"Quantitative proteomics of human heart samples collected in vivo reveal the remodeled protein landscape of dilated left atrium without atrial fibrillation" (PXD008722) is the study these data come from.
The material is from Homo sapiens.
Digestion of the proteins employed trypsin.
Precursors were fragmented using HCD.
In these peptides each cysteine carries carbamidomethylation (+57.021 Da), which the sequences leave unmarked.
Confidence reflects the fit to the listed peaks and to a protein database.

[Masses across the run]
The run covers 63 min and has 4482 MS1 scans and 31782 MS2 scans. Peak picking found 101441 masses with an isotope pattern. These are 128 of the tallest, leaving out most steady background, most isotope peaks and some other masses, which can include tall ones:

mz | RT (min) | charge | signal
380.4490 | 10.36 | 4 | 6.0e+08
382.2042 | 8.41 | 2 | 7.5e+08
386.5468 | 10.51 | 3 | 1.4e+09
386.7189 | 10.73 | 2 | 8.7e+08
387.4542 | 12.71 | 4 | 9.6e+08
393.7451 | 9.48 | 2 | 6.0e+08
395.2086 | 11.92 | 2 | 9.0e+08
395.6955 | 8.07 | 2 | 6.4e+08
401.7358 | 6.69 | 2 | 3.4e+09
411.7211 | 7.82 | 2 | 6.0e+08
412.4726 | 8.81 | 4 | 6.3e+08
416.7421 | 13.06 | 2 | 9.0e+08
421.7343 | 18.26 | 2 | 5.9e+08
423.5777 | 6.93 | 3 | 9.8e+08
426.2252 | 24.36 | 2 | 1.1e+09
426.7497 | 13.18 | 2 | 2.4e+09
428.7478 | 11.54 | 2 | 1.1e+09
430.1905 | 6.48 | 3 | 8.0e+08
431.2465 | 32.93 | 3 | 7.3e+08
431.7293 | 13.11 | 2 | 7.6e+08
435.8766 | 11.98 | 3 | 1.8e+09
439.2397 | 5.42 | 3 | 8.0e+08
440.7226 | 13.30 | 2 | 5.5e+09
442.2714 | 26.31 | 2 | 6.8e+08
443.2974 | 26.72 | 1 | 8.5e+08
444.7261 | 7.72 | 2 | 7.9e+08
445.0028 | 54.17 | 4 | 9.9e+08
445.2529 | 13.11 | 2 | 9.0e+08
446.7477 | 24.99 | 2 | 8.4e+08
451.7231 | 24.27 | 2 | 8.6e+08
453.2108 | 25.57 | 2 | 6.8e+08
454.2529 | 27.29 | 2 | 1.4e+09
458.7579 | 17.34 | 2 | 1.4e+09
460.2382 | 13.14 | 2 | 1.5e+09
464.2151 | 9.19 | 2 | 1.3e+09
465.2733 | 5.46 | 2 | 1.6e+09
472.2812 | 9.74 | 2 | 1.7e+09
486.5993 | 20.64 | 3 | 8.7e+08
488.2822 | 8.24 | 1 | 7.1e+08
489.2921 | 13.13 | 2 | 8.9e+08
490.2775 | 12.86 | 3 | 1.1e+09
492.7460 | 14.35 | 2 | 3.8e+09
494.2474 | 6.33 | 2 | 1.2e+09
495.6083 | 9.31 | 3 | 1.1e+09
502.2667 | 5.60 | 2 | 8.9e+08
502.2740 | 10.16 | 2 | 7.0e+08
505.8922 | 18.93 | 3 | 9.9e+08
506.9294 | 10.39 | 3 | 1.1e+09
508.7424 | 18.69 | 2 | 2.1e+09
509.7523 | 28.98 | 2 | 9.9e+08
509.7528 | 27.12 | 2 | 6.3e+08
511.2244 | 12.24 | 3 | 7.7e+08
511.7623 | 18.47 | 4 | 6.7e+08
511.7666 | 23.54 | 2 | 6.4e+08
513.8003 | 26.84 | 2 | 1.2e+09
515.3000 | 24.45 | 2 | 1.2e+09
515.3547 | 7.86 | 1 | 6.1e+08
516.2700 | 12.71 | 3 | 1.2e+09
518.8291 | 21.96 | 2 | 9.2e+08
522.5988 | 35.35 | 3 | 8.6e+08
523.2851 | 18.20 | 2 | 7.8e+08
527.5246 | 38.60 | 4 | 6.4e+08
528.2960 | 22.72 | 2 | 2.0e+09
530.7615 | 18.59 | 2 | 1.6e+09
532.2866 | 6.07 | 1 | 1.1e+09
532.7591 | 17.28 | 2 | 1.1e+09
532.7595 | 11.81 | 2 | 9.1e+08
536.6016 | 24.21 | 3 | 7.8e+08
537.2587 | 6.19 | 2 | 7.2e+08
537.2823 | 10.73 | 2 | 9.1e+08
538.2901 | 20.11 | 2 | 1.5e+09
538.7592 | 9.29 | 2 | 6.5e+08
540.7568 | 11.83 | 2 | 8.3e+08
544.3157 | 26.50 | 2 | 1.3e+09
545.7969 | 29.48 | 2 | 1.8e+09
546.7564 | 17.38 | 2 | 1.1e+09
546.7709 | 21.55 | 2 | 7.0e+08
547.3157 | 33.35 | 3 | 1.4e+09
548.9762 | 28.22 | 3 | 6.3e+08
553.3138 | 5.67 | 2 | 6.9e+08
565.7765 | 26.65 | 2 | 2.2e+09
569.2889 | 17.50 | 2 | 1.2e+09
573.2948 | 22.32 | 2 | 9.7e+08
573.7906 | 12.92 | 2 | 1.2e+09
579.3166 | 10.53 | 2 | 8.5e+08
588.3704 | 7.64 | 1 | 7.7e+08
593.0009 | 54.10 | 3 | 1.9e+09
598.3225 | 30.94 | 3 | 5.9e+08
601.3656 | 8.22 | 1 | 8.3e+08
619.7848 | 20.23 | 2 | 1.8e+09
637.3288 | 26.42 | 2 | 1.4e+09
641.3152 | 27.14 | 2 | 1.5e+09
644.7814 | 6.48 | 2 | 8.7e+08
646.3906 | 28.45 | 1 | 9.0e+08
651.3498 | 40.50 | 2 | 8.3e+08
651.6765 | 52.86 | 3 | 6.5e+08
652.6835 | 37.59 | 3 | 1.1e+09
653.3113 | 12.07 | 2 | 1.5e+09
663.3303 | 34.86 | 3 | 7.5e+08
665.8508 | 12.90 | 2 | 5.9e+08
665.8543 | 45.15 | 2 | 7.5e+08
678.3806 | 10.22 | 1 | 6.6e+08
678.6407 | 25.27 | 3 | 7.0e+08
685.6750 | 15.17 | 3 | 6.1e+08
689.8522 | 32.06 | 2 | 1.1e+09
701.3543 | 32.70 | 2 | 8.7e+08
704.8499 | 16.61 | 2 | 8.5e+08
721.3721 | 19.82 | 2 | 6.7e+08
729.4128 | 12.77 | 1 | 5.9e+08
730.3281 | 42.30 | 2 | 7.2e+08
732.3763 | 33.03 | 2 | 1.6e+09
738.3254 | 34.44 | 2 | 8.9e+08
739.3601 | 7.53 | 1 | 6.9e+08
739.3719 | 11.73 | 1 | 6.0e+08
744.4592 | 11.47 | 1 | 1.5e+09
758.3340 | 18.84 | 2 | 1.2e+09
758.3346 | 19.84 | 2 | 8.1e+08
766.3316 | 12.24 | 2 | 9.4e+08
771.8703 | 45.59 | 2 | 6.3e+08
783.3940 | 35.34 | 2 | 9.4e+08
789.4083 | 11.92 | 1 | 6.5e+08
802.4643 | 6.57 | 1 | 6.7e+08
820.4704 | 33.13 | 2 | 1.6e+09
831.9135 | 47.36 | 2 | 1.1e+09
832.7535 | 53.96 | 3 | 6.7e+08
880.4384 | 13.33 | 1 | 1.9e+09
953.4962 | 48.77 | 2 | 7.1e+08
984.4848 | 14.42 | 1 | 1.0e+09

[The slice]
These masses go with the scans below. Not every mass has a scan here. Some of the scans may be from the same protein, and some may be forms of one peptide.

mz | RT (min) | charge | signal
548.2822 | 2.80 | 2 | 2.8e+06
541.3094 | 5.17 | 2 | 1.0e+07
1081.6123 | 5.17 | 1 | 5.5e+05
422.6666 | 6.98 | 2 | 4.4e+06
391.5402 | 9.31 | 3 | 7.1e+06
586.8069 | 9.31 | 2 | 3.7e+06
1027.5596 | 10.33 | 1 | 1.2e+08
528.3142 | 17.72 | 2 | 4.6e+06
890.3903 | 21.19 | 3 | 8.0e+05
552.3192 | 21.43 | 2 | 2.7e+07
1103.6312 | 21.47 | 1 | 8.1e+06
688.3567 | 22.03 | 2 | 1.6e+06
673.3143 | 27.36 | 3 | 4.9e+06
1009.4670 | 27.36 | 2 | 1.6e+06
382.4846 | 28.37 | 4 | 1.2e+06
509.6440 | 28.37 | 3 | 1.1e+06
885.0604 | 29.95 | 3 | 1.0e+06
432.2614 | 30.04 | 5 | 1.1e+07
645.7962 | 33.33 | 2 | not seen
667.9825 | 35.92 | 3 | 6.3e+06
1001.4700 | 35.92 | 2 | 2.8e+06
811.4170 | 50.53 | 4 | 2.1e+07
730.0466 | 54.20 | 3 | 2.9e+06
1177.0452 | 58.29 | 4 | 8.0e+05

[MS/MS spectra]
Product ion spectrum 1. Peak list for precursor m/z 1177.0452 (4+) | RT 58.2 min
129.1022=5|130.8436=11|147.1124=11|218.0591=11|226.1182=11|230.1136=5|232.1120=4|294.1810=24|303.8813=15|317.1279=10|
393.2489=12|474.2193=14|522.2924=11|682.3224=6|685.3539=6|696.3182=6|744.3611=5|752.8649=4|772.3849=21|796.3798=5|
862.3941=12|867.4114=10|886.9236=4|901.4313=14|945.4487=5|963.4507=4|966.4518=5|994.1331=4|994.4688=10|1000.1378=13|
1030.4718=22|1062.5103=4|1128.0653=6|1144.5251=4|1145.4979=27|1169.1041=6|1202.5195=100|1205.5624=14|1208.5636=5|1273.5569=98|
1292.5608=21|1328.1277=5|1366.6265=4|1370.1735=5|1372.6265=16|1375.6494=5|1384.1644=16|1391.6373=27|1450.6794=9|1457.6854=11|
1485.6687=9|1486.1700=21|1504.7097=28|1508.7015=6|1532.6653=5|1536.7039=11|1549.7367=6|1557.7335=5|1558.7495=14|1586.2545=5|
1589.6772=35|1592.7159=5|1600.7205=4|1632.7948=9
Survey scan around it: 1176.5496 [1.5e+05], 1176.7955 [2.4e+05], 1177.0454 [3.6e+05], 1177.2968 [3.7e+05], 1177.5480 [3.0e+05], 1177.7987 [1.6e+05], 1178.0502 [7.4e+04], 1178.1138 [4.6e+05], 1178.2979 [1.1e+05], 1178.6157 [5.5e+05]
What it could be: none found

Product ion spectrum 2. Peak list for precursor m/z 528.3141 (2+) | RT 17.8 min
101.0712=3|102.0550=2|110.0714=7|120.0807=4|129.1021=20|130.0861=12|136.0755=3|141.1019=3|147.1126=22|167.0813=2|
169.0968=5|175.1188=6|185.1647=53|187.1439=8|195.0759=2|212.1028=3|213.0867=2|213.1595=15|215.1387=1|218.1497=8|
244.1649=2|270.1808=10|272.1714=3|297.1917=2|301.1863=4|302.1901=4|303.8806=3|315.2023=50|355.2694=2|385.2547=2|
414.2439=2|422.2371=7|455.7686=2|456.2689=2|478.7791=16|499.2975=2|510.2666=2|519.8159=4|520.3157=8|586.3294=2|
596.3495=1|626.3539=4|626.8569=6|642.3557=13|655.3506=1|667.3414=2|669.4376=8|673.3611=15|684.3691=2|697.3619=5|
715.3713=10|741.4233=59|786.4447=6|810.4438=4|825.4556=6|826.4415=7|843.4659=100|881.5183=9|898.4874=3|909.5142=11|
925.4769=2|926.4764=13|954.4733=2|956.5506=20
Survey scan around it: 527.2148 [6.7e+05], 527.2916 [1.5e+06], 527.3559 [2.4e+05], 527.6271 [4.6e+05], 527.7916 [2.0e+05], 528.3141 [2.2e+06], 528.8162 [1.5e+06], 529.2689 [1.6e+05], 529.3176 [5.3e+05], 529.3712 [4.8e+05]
What it could be:
1. VLGLSRDPAK | near certain
Source protein: Sodium/hydrogen exchanger 1 (SLC9A1, P19634)
Ion assignments: y8 = 843.4659 | b7 = 741.4233 | a2 = 185.1647 | y3 = 315.2023 | y1 = 147.1126 | y9 = 956.5506 | y1-H2O = 129.1021 | y9++ = 478.7791 | b2 = 213.1595 | y6 = 673.3611 | y1-NH3 = 130.0861 | b9 = 909.5142 | b3 = 270.1808 | a9 = 881.5183 | y2 = 218.1497 | y8++ = 422.2371 | y8-NH3 = 826.4415 | y7 = 786.4447 | y8-H2O = 825.4556 | int PA = 169.0968 | int PA-CO = 141.1019 | y3-H2O = 297.1917 | y5 = 586.3294 | int GLSR = 414.2439 | int DP = 213.0867 | y6-H2O = 655.3506

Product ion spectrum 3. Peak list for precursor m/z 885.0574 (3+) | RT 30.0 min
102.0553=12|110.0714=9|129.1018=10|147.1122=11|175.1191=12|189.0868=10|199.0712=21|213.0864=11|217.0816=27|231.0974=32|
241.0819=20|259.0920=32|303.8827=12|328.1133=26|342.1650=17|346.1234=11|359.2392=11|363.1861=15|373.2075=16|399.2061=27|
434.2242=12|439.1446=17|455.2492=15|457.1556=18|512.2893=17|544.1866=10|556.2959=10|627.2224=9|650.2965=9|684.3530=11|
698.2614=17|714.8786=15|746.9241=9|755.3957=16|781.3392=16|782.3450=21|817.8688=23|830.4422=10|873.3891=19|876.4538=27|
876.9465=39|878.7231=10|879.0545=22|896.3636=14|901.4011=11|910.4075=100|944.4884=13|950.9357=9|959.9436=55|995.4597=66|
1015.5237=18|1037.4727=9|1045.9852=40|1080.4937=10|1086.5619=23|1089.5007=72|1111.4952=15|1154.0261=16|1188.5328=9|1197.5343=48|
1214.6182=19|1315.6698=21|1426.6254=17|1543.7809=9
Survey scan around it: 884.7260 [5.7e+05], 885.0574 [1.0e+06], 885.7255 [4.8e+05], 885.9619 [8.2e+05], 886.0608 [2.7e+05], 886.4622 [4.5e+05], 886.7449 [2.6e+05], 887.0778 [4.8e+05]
What it could be:
1. EESESTAVGQAHSDISKDMSEASEK via the M+1 peak | near certain
Source protein: A-kinase anchor protein 12 (AKAP12, Q02952)
Ion assignments: y17++ = 910.4075 | y21++ = 1089.5007 | y19++ = 995.4597 | y18++ = 959.9436 | y23++ = 1197.5343 | y20++ = 1045.9852 | b2 = 259.0920 | a2 = 231.0974 | int ES = 217.0816 | b3-H2O = 328.1133 | y15++ = 817.8688 | prec-NH3+++ = 879.0545 | int ES-H2O = 199.0712 | y14++ = 782.3450 | b2-H2O = 241.0819 | y16-NH3++ = 873.3891 | b4-H2O = 457.1556 | y13 = 1426.6254 | y7 = 781.3392 | y22++ = 1154.0261 | y10 = 1111.4952 | y3 = 363.1861 | y8 = 896.3636 | y4 = 434.2242 | a1 = 102.0553 | y17-H2O++ = 901.4011 | b3 = 346.1234 | y1 = 147.1122 | y1-H2O = 129.1018 | y21-H2O++ = 1080.4937 | int ST = 189.0868 | b5-H2O = 544.1866 | prec-H2O+++ = 878.7231 | y18-H2O++ = 950.9357 | y6 = 650.2965 | y20-NH3++ = 1037.4727 | y23-H2O++ = 1188.5328 | immonium H = 110.0714

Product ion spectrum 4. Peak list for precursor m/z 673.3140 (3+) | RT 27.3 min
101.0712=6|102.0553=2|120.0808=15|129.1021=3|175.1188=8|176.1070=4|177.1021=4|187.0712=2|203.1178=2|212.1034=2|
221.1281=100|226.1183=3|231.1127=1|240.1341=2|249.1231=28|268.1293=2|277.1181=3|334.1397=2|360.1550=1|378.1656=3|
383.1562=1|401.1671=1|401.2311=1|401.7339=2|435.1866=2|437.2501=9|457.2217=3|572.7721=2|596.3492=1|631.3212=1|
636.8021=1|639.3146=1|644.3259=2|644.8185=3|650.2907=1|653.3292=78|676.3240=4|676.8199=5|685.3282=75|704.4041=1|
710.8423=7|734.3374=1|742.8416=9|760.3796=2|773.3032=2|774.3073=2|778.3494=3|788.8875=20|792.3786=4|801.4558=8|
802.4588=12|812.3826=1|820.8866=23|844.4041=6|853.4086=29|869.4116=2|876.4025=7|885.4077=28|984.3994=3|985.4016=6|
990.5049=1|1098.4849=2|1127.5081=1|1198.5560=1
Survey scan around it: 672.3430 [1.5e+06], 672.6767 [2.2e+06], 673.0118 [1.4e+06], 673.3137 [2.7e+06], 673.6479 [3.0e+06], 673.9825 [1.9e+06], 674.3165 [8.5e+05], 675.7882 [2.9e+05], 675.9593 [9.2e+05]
What it could be:
1. TFEGVDPQTTSM(+15.99)RDVYR | near certain
Source protein: Rab GDP dissociation inhibitor alpha (GDI1, P31150)
Ion assignments: a2 = 221.1281 | y11-CH4SO++ = 653.3292 | y11++ = 685.3282 | y15-CH4SO++ = 853.4086 | y15++ = 885.4077 | b2 = 249.1231 | y14++ = 820.8866 | y14-CH4SO++ = 788.8875 | immonium F = 120.0808 | y3 = 437.2501 | y12++ = 742.8416 | y1 = 175.1188 | y12-CH4SO++ = 710.8423 | y15-H2O++ = 876.4025 | immonium Q = 101.0712 | y11-NH3++ = 676.8199 | y13++ = 792.3786 | y11-H2O++ = 676.3240 | int FE = 277.1181 | b3 = 378.1656 | int PQ = 226.1183 | y13-CH4SO++ = 760.3796 | y9++ = 572.7721 | b4 = 435.1866 | y4-NH3++ = 268.1293 | int EG = 187.0712 | immonium E = 102.0553 | int FEG = 334.1397 | int EGVD = 401.1671 | b3-H2O = 360.1550 | y10++ = 636.8021 | y9-NH3 = 1127.5081 | b2-H2O = 231.1127

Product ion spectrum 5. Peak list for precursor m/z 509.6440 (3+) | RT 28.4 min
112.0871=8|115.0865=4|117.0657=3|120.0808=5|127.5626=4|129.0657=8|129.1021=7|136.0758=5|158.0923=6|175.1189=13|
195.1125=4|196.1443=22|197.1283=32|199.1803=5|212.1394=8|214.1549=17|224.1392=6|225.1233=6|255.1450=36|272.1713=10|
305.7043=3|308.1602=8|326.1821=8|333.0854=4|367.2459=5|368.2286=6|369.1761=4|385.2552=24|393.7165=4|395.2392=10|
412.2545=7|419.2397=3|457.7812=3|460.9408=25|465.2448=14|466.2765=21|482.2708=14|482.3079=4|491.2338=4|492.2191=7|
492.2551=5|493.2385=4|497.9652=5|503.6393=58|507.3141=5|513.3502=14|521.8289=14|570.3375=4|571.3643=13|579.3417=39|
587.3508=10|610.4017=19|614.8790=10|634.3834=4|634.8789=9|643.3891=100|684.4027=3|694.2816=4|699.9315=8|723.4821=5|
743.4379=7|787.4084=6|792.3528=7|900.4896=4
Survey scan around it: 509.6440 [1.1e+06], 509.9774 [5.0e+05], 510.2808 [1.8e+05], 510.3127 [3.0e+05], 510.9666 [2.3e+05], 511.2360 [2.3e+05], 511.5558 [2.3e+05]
What it could be:
1. QIGSVYRLPPLRK | near certain
Source protein: Histidine-rich glycoprotein (HRG, P04196)
Ion assignments: y11++ = 643.3891 | prec-H2O+++ = 503.6393 | y5 = 610.4017 | a2 = 214.1549 | y8++ = 521.8289 | y4 = 513.3502 | y9++ = 571.3643 | y10++ = 614.8790 | y11-NH3++ = 634.8789 | immonium R-NH3 = 112.0871 | y12++ = 699.9315 | y1-H2O = 129.1021 | b2-H2O = 224.1392 | b2-NH3 = 225.1233 | b7-NH3 = 787.4084 | y6 = 723.4821 | immonium Y = 136.0758 | int RLP = 367.2459 | b7-H2O++ = 393.7165 | b8-NH3 = 900.4896 | b4-NH3 = 369.1761 | y11-H2O++ = 634.3834 | int PP = 195.1125 | y5++ = 305.7043 | int VYR = 419.2397

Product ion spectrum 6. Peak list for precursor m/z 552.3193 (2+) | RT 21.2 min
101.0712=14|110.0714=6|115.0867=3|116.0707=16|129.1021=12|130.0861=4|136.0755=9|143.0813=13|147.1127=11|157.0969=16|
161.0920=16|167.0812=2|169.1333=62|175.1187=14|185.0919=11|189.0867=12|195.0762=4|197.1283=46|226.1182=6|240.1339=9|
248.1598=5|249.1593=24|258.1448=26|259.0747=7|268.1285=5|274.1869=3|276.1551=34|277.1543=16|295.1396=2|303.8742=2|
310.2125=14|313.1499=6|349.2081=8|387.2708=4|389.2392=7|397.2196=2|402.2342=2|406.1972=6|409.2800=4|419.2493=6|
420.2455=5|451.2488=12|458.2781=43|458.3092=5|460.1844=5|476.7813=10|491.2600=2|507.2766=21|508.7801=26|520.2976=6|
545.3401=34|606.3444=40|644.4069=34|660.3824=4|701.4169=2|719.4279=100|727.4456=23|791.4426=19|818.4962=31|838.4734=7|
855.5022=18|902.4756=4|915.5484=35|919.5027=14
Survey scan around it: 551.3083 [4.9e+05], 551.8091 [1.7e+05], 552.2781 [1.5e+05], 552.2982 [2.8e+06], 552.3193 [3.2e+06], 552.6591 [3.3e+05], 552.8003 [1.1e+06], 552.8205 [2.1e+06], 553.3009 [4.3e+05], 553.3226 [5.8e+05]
What it could be:
1. STPVIVSATTK | near certain
Source protein: A-kinase anchor protein 12 (AKAP12, Q02952)
Ion assignments: y7 = 719.4279 | y9++ = 458.2781 | y6 = 606.3444 | y9 = 915.5484 | y8 = 818.4962 | a3 = 258.1448 | y5 = 507.2766 | a2 = 161.0920 | int PVI = 310.2125 | y1-H2O = 129.1021 | b2 = 189.0867 | y1 = 147.1127 | y3 = 349.2081 | y4 = 420.2455 | b3-H2O = 268.1285 | y2 = 248.1598 | y1-NH3 = 130.0861 | int PVIV = 409.2800 | y7-H2O = 701.4169 | y4-H2O = 402.2342
Probably mixed in: SPQM(+15.99)VSAIVR, charge 2, m/z 552.30; its peaks: y1 = 175.1187 | b2 = 185.0919 | y2 = 274.1869 | b3 = 313.1499 | y3 = 387.2708 | y4 = 458.3092 | b4 = 460.1844 | y5 = 545.3401 | y6 = 644.4069 | y7 = 791.4426 | y8 = 919.5027

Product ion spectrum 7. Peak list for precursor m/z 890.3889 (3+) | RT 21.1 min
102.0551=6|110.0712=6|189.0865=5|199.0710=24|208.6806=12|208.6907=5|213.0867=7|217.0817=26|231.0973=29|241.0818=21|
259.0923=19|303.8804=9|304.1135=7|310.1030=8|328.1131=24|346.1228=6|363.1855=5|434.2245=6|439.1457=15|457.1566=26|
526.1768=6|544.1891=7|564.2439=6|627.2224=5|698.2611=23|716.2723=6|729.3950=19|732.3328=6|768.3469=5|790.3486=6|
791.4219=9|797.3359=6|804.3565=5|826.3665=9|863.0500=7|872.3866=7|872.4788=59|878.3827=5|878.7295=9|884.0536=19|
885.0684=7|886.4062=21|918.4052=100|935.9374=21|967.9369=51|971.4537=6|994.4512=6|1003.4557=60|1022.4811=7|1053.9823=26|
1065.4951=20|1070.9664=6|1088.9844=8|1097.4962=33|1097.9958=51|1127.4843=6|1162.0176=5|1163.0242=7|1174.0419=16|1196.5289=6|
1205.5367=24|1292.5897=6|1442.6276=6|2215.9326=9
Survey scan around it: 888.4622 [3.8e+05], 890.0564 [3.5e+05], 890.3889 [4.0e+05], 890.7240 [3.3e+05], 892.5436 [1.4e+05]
What it could be:
1. EESESTAVGQAHSDISKDM(+15.99)SEASEK via the M+1 peak | near certain
Source protein: A-kinase anchor protein 12 (AKAP12, Q02952)
Ion assignments: y17++ = 918.4052 | y19++ = 1003.4557 | y21++ iso1 = 1097.9958 | y18++ = 967.9369 | y21++ = 1097.4962 | a2 = 231.0973 | y20++ = 1053.9823 | b4-H2O = 457.1566 | int ES = 217.0817 | y23++ = 1205.5367 | int ES-H2O = 199.0710 | b3-H2O = 328.1131 | b2-H2O = 241.0818 | y17-CH4SO++ = 886.4062 | y18-CH4SO++ = 935.9374 | y21-CH4SO++ = 1065.4951 | b2 = 259.0923 | prec-H2O+++ = 884.0536 | y21-NH3++ = 1088.9844 | int SES = 304.1135 | b5-H2O = 544.1891 | y7 = 797.3359 | y4 = 434.2245 | a1 = 102.0551 | y13 = 1442.6276 | y10++ = 564.2439 | y19-CH4SO++ = 971.4537 | y23-H2O++ = 1196.5289 | y19-H2O++ = 994.4512 | immonium H = 110.0712 | y14++ = 790.3486 | b3 = 346.1228 | b7-H2O = 716.2723 | y10 = 1127.4843 | int ST = 189.0865 | y3 = 363.1855 | y22++ = 1162.0176

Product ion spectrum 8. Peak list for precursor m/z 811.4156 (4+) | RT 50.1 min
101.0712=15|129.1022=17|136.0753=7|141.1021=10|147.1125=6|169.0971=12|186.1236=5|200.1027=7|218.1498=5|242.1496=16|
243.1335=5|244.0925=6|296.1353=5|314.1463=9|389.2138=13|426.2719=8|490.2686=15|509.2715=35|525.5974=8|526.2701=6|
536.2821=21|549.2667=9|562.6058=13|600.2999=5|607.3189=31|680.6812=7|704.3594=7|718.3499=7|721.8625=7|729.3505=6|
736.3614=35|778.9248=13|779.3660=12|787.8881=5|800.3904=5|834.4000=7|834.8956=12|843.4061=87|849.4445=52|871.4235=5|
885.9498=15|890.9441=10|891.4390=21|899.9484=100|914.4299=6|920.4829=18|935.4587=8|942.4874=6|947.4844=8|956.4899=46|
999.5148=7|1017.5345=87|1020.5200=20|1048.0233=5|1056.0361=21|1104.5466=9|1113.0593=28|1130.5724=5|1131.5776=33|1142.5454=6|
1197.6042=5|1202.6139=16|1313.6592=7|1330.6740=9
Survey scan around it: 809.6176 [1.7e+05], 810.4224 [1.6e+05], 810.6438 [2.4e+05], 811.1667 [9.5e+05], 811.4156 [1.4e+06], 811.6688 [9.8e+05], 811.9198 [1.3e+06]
What it could be: none found

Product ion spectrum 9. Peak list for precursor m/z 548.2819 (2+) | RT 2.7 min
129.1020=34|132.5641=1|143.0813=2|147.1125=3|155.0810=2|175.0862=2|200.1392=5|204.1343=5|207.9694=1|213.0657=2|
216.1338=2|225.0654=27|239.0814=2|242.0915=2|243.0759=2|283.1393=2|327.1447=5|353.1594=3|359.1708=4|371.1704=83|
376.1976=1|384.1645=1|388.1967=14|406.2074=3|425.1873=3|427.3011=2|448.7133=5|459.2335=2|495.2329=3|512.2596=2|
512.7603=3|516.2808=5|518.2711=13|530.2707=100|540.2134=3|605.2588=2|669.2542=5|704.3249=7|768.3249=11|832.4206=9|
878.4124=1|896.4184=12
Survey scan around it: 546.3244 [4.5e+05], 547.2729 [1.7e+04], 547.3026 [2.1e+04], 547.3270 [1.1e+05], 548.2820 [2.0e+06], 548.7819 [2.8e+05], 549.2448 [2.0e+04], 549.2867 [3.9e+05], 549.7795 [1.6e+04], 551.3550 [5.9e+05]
What it could be:
1. AKKVEDM(+15.99)MK | toss-up
2. AKKVEDMM(+15.99)K | toss-up
Source protein: Elongation factor 2 (EEF2, P13639)
Ion assignments for the first candidate: y1-H2O = 129.1020 | y7 = 896.4184 | y6 = 768.3249 | y7-CH4SO = 832.4206 | y6-CH4SO = 704.3249 | prec-CH4SO++ = 516.2808 | y7++ = 448.7133 | b2 = 200.1392 | y5 = 669.2542 | y1 = 147.1125 | y8++ = 512.7603 | y4 = 540.2134 | y3 = 425.1873 | y5-CH4SO = 605.2588 | b4 = 427.3011 | y7-H2O = 878.4124

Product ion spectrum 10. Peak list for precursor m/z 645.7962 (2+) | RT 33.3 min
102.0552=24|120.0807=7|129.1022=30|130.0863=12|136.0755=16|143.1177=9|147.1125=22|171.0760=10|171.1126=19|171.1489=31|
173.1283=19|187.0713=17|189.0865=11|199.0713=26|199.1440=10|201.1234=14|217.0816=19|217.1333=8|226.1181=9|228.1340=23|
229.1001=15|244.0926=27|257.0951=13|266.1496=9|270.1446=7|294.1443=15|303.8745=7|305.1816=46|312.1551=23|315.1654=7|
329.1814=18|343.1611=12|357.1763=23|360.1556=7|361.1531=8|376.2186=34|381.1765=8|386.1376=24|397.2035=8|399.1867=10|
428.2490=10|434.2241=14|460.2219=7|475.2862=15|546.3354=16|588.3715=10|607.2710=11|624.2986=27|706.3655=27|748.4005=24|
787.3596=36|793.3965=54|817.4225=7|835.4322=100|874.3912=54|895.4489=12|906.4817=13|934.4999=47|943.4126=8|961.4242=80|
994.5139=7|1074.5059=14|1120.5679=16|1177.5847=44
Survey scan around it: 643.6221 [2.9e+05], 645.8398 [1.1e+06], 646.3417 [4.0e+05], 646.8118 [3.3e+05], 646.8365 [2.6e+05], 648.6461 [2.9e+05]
What it could be:
1. ESLSSYW(+3.99)ESAK | very likely
Source protein: Apolipoprotein C-II (APOC2, P02655)
Ion assignments: y8 = 961.4242 | y7 = 874.3912 | y3 = 305.1816 | y6 = 787.3596 | y1-H2O = 129.1022 | y5 = 624.2986 | b2-H2O = 199.0713 | a1 = 102.0552 | b3-H2O = 312.1551 | y1 = 147.1125 | b2 = 217.0816 | immonium Y = 136.0755 | y4 = 434.2241 | y9 = 1074.5059 | y2-NH3 = 201.1234 | y1-NH3 = 130.0863 | y5-NH3 = 607.2710 | a2 = 189.0865 | b4-H2O = 399.1867 | y8-H2O = 943.4126

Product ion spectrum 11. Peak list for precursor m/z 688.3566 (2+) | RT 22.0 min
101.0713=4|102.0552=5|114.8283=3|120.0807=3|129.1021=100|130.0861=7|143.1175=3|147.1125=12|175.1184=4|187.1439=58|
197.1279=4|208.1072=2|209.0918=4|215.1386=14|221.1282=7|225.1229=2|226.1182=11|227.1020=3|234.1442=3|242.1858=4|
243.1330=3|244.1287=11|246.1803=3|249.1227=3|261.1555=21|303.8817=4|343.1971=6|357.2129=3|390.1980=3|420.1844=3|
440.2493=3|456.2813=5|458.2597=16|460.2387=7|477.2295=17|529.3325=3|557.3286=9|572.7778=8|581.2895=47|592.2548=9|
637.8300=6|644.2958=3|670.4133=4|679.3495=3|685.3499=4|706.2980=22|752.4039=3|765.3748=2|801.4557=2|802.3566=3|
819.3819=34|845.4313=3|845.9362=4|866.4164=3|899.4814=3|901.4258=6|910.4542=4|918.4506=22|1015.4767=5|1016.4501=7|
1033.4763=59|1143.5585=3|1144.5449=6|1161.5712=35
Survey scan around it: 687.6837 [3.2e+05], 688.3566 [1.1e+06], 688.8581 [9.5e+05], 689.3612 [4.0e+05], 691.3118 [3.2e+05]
What it could be:
1. TLKDVLNDSENK | near certain
Source protein: Utrophin (UTRN, P46939)
Ion assignments: y1-H2O = 129.1021 | y9 = 1033.4763 | a2 = 187.1439 | y10++ = 581.2895 | y10 = 1161.5712 | y7 = 819.3819 | y8 = 918.4506 | y6 = 706.2980 | y2 = 261.1555 | y4 = 477.2295 | b4 = 458.2597 | b2 = 215.1386 | y1 = 147.1125 | y2-NH3 = 244.1287 | b5 = 557.3286 | y5 = 592.2548 | y10-NH3++ = 572.7778 | y9-NH3 = 1016.4501 | y1-NH3 = 130.0861 | y10-NH3 = 1144.5449 | int KDV = 343.1971 | y11++ = 637.8300 | y8-NH3 = 901.4258 | immonium E = 102.0552 | int LKDV = 456.2813 | b6 = 670.4133 | int LK = 242.1858 | b2-H2O = 197.1279 | b8 = 899.4814 | prec-H2O++ = 679.3495 | b4-H2O = 440.2493 | y3 = 390.1980 | int LKD = 357.2129 | a5 = 529.3325 | y10-H2O = 1143.5585 | y7-NH3 = 802.3566

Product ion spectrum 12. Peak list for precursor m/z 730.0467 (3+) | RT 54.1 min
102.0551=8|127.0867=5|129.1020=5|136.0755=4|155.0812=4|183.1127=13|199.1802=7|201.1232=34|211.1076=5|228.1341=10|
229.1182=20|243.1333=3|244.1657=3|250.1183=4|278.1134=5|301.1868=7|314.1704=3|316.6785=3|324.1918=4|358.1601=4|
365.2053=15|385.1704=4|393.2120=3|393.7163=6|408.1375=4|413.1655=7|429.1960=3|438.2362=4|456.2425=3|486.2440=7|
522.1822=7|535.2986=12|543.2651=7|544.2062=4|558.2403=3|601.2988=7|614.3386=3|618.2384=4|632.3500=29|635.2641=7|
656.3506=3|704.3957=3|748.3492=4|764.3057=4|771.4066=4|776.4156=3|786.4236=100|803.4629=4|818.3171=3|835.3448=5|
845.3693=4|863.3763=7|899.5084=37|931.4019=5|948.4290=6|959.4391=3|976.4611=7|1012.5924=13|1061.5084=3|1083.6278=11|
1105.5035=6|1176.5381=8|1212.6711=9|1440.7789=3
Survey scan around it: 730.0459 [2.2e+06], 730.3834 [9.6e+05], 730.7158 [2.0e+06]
What it could be:
1. EVINYEDIEALIGPPPHGPK | near certain
Source protein: Mitochondrial inner membrane m-AAA protease component paraplegin (SPG7, Q9UQ90)
Ion assignments: y8 = 786.4236 | y9 = 899.5084 | a2 = 201.1232 | y6 = 632.3500 | b2 = 229.1182 | y7++ = 365.2053 | y10 = 1012.5924 | y5 = 535.2986 | y11 = 1083.6278 | int IN = 228.1341 | y12 = 1212.6711 | b10 = 1176.5381 | a1 = 102.0551 | b5-H2O = 601.2988 | b7 = 863.3763 | y3 = 301.1868 | b8 = 976.4611 | int NYED = 522.1822 | int PPPHG = 486.2440 | b9 = 1105.5035 | y8++ = 393.7163 | b2-H2O = 211.1076 | int NY = 278.1134 | int GP-CO = 127.0867 | y1-H2O = 129.1020 | b3-H2O = 324.1918 | b4-H2O = 438.2362 | b7-H2O = 845.3693 | int NY-CO = 250.1183 | int GP = 155.0812 | int EDI = 358.1601 | b6 = 748.3492 | immonium Y = 136.0755 | int YED = 408.1375 | y14 = 1440.7789 | int IE = 243.1333 | y15-H2O++ = 776.4156 | b4 = 456.2425 | y2 = 244.1657 | int DIEA = 429.1960 | y6++ = 316.6785 | int IEA = 314.1704 | b8-NH3 = 959.4391

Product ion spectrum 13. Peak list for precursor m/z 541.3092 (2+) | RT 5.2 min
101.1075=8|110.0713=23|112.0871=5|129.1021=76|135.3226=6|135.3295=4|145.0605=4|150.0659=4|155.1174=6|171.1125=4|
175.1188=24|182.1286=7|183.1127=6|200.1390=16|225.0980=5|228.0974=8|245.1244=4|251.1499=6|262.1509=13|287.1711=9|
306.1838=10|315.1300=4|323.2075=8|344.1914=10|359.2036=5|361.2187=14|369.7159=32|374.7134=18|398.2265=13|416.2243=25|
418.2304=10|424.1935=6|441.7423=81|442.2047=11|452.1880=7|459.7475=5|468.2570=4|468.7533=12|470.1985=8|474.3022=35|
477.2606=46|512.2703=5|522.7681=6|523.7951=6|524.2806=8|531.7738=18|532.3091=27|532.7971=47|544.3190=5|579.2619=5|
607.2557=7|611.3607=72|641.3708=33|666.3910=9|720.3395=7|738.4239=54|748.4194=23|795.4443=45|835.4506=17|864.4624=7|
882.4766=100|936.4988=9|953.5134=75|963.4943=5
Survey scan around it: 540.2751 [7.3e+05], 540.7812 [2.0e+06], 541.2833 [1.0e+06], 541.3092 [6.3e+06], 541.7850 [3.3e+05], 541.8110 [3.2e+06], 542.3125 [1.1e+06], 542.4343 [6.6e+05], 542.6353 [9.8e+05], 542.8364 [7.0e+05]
What it could be:
1. KASGPPKGPSR | near certain
Source protein: Cysteine-rich protein 2 (CRIP2, P52943)
Ion assignments: y9 = 882.4766 | y9++ = 441.7423 | y10 = 953.5134 | y7 = 738.4239 | prec-NH3++ = 532.7971 | y10++ = 477.2606 | y8 = 795.4443 | y6 = 641.3708 | y7++ = 369.7159 | y4 = 416.2243 | y1 = 175.1188 | b2 = 200.1390 | y8++ = 398.2265 | y2 = 262.1509 | b4 = 344.1914 | b3 = 287.1711 | b7 = 666.3910 | a1 = 101.1075 | int PPK = 323.2075 | y9-H2O = 864.4624 | b2-H2O = 182.1286 | b2-NH3 = 183.1127 | y5 = 544.3190 | y3 = 359.2036 | immonium R-NH3 = 112.0871 | y2-NH3 = 245.1244 | int SG = 145.0605 | y10-H2O++ = 468.2570

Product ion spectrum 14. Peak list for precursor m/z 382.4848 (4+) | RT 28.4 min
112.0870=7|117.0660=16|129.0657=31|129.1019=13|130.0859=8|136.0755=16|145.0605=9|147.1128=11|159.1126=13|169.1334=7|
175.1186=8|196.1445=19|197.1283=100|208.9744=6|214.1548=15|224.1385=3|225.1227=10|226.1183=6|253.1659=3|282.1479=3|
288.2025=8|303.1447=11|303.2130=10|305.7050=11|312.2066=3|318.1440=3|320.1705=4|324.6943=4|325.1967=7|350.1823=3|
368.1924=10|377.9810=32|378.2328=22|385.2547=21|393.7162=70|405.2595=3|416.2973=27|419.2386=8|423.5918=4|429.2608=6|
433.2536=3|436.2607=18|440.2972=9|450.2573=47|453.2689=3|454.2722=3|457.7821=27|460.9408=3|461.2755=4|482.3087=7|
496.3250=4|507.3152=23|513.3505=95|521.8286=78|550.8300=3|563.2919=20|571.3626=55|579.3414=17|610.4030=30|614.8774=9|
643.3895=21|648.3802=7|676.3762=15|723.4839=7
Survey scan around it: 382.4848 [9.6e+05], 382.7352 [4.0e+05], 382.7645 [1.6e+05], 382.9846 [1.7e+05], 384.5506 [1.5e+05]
Same neutral mass as scan 5, in a different charge state and at about the same time. Recurring here: that scan's y4, y5, y5++, y6, y8++, y9++, y10++ and y11++.
What it could be:
1. QIGSVYRLPPLRK | near certain
Source protein: Histidine-rich glycoprotein (HRG, P04196)
Ion assignments: y4 = 513.3505 | y8++ = 521.8286 | b7-H2O++ = 393.7162 | y9++ = 571.3626 | b8-H2O++ = 450.2573 | prec-H2O++++ = 377.9810 | y5 = 610.4030 | y3 = 416.2973 | prec-H2O++++ iso1 = 378.2328 | y11++ = 643.3895 | int GS-CO = 117.0660 | immonium Y = 136.0755 | a2 = 214.1548 | y1-H2O = 129.1019 | y5++ = 305.7050 | y1 = 147.1128 | b4-H2O = 368.1924 | y2 = 303.2130 | b2-NH3 = 225.1227 | y7++ = 440.2972 | int GS = 145.0605 | y10++ = 614.8774 | y1-NH3 = 130.0859 | int VYR = 419.2386 | y6 = 723.4839 | immonium R-NH3 = 112.0870 | y11+++ = 429.2608 | int YR = 320.1705 | b12+++ iso1 = 461.2755 | y4-NH3 = 496.3250 | b2-H2O = 224.1385 | b3-NH3 = 282.1479 | int YRL = 433.2536 | b12+++ = 460.9408

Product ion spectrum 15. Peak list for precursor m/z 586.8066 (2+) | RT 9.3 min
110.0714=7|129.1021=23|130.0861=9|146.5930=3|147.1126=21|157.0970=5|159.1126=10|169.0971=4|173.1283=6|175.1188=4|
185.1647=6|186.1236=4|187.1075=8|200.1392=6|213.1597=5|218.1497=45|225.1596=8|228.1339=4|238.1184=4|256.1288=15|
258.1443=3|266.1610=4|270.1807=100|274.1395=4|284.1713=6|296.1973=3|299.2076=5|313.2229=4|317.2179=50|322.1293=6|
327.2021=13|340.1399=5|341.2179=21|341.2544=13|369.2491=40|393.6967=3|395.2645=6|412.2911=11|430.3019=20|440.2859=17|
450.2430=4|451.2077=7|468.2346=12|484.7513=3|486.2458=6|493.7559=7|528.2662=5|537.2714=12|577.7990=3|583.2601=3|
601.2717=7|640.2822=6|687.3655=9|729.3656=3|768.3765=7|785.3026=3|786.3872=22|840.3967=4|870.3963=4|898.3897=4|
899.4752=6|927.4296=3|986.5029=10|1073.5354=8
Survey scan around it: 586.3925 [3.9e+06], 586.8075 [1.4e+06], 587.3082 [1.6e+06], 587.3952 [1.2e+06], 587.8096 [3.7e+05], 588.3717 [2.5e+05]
What it could be:
1. VSSLGKDW(+15.99)HK | very likely
Source protein: Cysteine-rich protein 2 (CRIP2, P52943)
Ion assignments: y1-H2O = 129.1021 | y6 = 786.3872 | y1 = 147.1126 | b3-H2O = 256.1288 | y3-H2O = 468.2346 | y9++ = 537.2714 | a2 = 159.1126 | y8 = 986.5029 | y1-NH3 = 130.0861 | b7 = 687.3655 | b2 = 187.1075 | y9 = 1073.5354 | y8++ = 493.7559 | immonium H = 110.0714 | y4 = 601.2717 | y6-H2O = 768.3765 | y7 = 899.4752 | y2 = 284.1713 | y3 = 486.2458 | int LGK = 299.2076 | y9-H2O++ = 528.2662 | y2-H2O = 266.1610 | b2-H2O = 169.0971 | y7++ = 450.2430 | b3 = 274.1395 | y8-H2O++ = 484.7513 | y5 = 729.3656 | prec-H2O++ = 577.7990 | y6++ = 393.6967 | int SLG = 258.1443 | y4-H2O = 583.2601

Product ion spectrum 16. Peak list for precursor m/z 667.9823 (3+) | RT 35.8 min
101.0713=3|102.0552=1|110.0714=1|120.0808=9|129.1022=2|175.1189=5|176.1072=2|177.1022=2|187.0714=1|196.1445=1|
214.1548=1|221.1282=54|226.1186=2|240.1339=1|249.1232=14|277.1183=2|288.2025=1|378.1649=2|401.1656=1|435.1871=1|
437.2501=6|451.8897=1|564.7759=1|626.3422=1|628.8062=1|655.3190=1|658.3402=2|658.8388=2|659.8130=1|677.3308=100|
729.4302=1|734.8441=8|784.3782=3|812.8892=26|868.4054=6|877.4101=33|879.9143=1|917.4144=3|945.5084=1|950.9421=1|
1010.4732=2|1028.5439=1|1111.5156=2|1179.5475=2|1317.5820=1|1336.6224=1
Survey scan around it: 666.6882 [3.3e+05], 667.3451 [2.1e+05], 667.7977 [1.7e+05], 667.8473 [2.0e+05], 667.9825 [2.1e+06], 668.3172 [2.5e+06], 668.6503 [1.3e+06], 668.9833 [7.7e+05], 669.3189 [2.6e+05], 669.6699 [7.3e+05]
Relative to scan 4, this peptide measures about 16.00 Da lighter. Recurring here: that scan's b2, b3, b4, y1 and y3. Shifted by that mass, divided by the ion's charge: scan 4's y9++ to 564.7759, y10++ to 628.8062, y11++ to 677.3308, y12++ to 734.8441, y13++ to 784.3782.
What it could be:
1. TFEGVDPQTTSMRDVYR | near certain
Source protein: Rab GDP dissociation inhibitor alpha (GDI1, P31150)
Ion assignments: y11++ = 677.3308 | a2 = 221.1282 | y15++ = 877.4101 | y14++ = 812.8892 | b2 = 249.1232 | immonium F = 120.0808 | y12++ = 734.8441 | y15-H2O++ = 868.4054 | y3 = 437.2501 | y1 = 175.1189 | immonium Q = 101.0713 | y13++ = 784.3782 | y9-NH3 = 1111.5156 | int FE = 277.1183 | y8-NH3 = 1010.4732 | b3 = 378.1649 | int PQ = 226.1186 | y16++ = 950.9421 | y9++ = 564.7759 | immonium E = 102.0552 | y11-NH3 = 1336.6224 | b4 = 435.1871 | int EG = 187.0714 | int EGVD = 401.1656 | y10++ = 628.8062

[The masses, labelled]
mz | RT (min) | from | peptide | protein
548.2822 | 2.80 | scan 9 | AKKVEDM(+15.99)MK (site uncertain) | EEF2
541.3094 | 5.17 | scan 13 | KASGPPKGPSR | CRIP2
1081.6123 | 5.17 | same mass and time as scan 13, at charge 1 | KASGPPKGPSR | CRIP2
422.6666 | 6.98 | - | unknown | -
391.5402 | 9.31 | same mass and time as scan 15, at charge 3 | VSSLGKDW(+15.99)HK | CRIP2
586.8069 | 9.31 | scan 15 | VSSLGKDW(+15.99)HK | CRIP2
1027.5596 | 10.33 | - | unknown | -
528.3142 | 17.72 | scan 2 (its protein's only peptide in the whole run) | VLGLSRDPAK | SLC9A1 (rests on one peptide)
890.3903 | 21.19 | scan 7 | EESESTAVGQAHSDISKDM(+15.99)SEASEK via the M+1 peak | AKAP12
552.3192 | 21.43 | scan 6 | STPVIVSATTK | AKAP12
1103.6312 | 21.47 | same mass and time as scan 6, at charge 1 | STPVIVSATTK | AKAP12
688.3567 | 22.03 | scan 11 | TLKDVLNDSENK | UTRN
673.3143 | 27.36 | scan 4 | TFEGVDPQTTSM(+15.99)RDVYR | GDI1
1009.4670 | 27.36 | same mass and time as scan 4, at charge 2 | TFEGVDPQTTSM(+15.99)RDVYR | GDI1
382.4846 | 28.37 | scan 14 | QIGSVYRLPPLRK | HRG
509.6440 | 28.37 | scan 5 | QIGSVYRLPPLRK | HRG
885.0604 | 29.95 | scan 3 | EESESTAVGQAHSDISKDMSEASEK via the M+1 peak | AKAP12
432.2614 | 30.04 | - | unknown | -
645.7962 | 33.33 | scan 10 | ESLSSYW(+3.99)ESAK | APOC2
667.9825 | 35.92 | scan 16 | TFEGVDPQTTSMRDVYR | GDI1
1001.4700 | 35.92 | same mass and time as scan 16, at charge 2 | TFEGVDPQTTSMRDVYR | GDI1
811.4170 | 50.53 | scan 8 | unknown | -
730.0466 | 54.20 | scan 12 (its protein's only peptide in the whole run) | EVINYEDIEALIGPPPHGPK | SPG7 (rests on one peptide)
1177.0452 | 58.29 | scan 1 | unknown | -

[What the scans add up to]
- Scans 3, 6 and 7: 2 peptides of A-kinase anchor protein 12 (AKAP12, Q02952). These scans cover residues 1483-1493 and 1616-1640 of its 1782 residues.
- Scans 13 and 15: 2 peptides of Cysteine-rich protein 2 (CRIP2, P52943). These scans cover residues 18-27 and 102-112 of its 208 residues.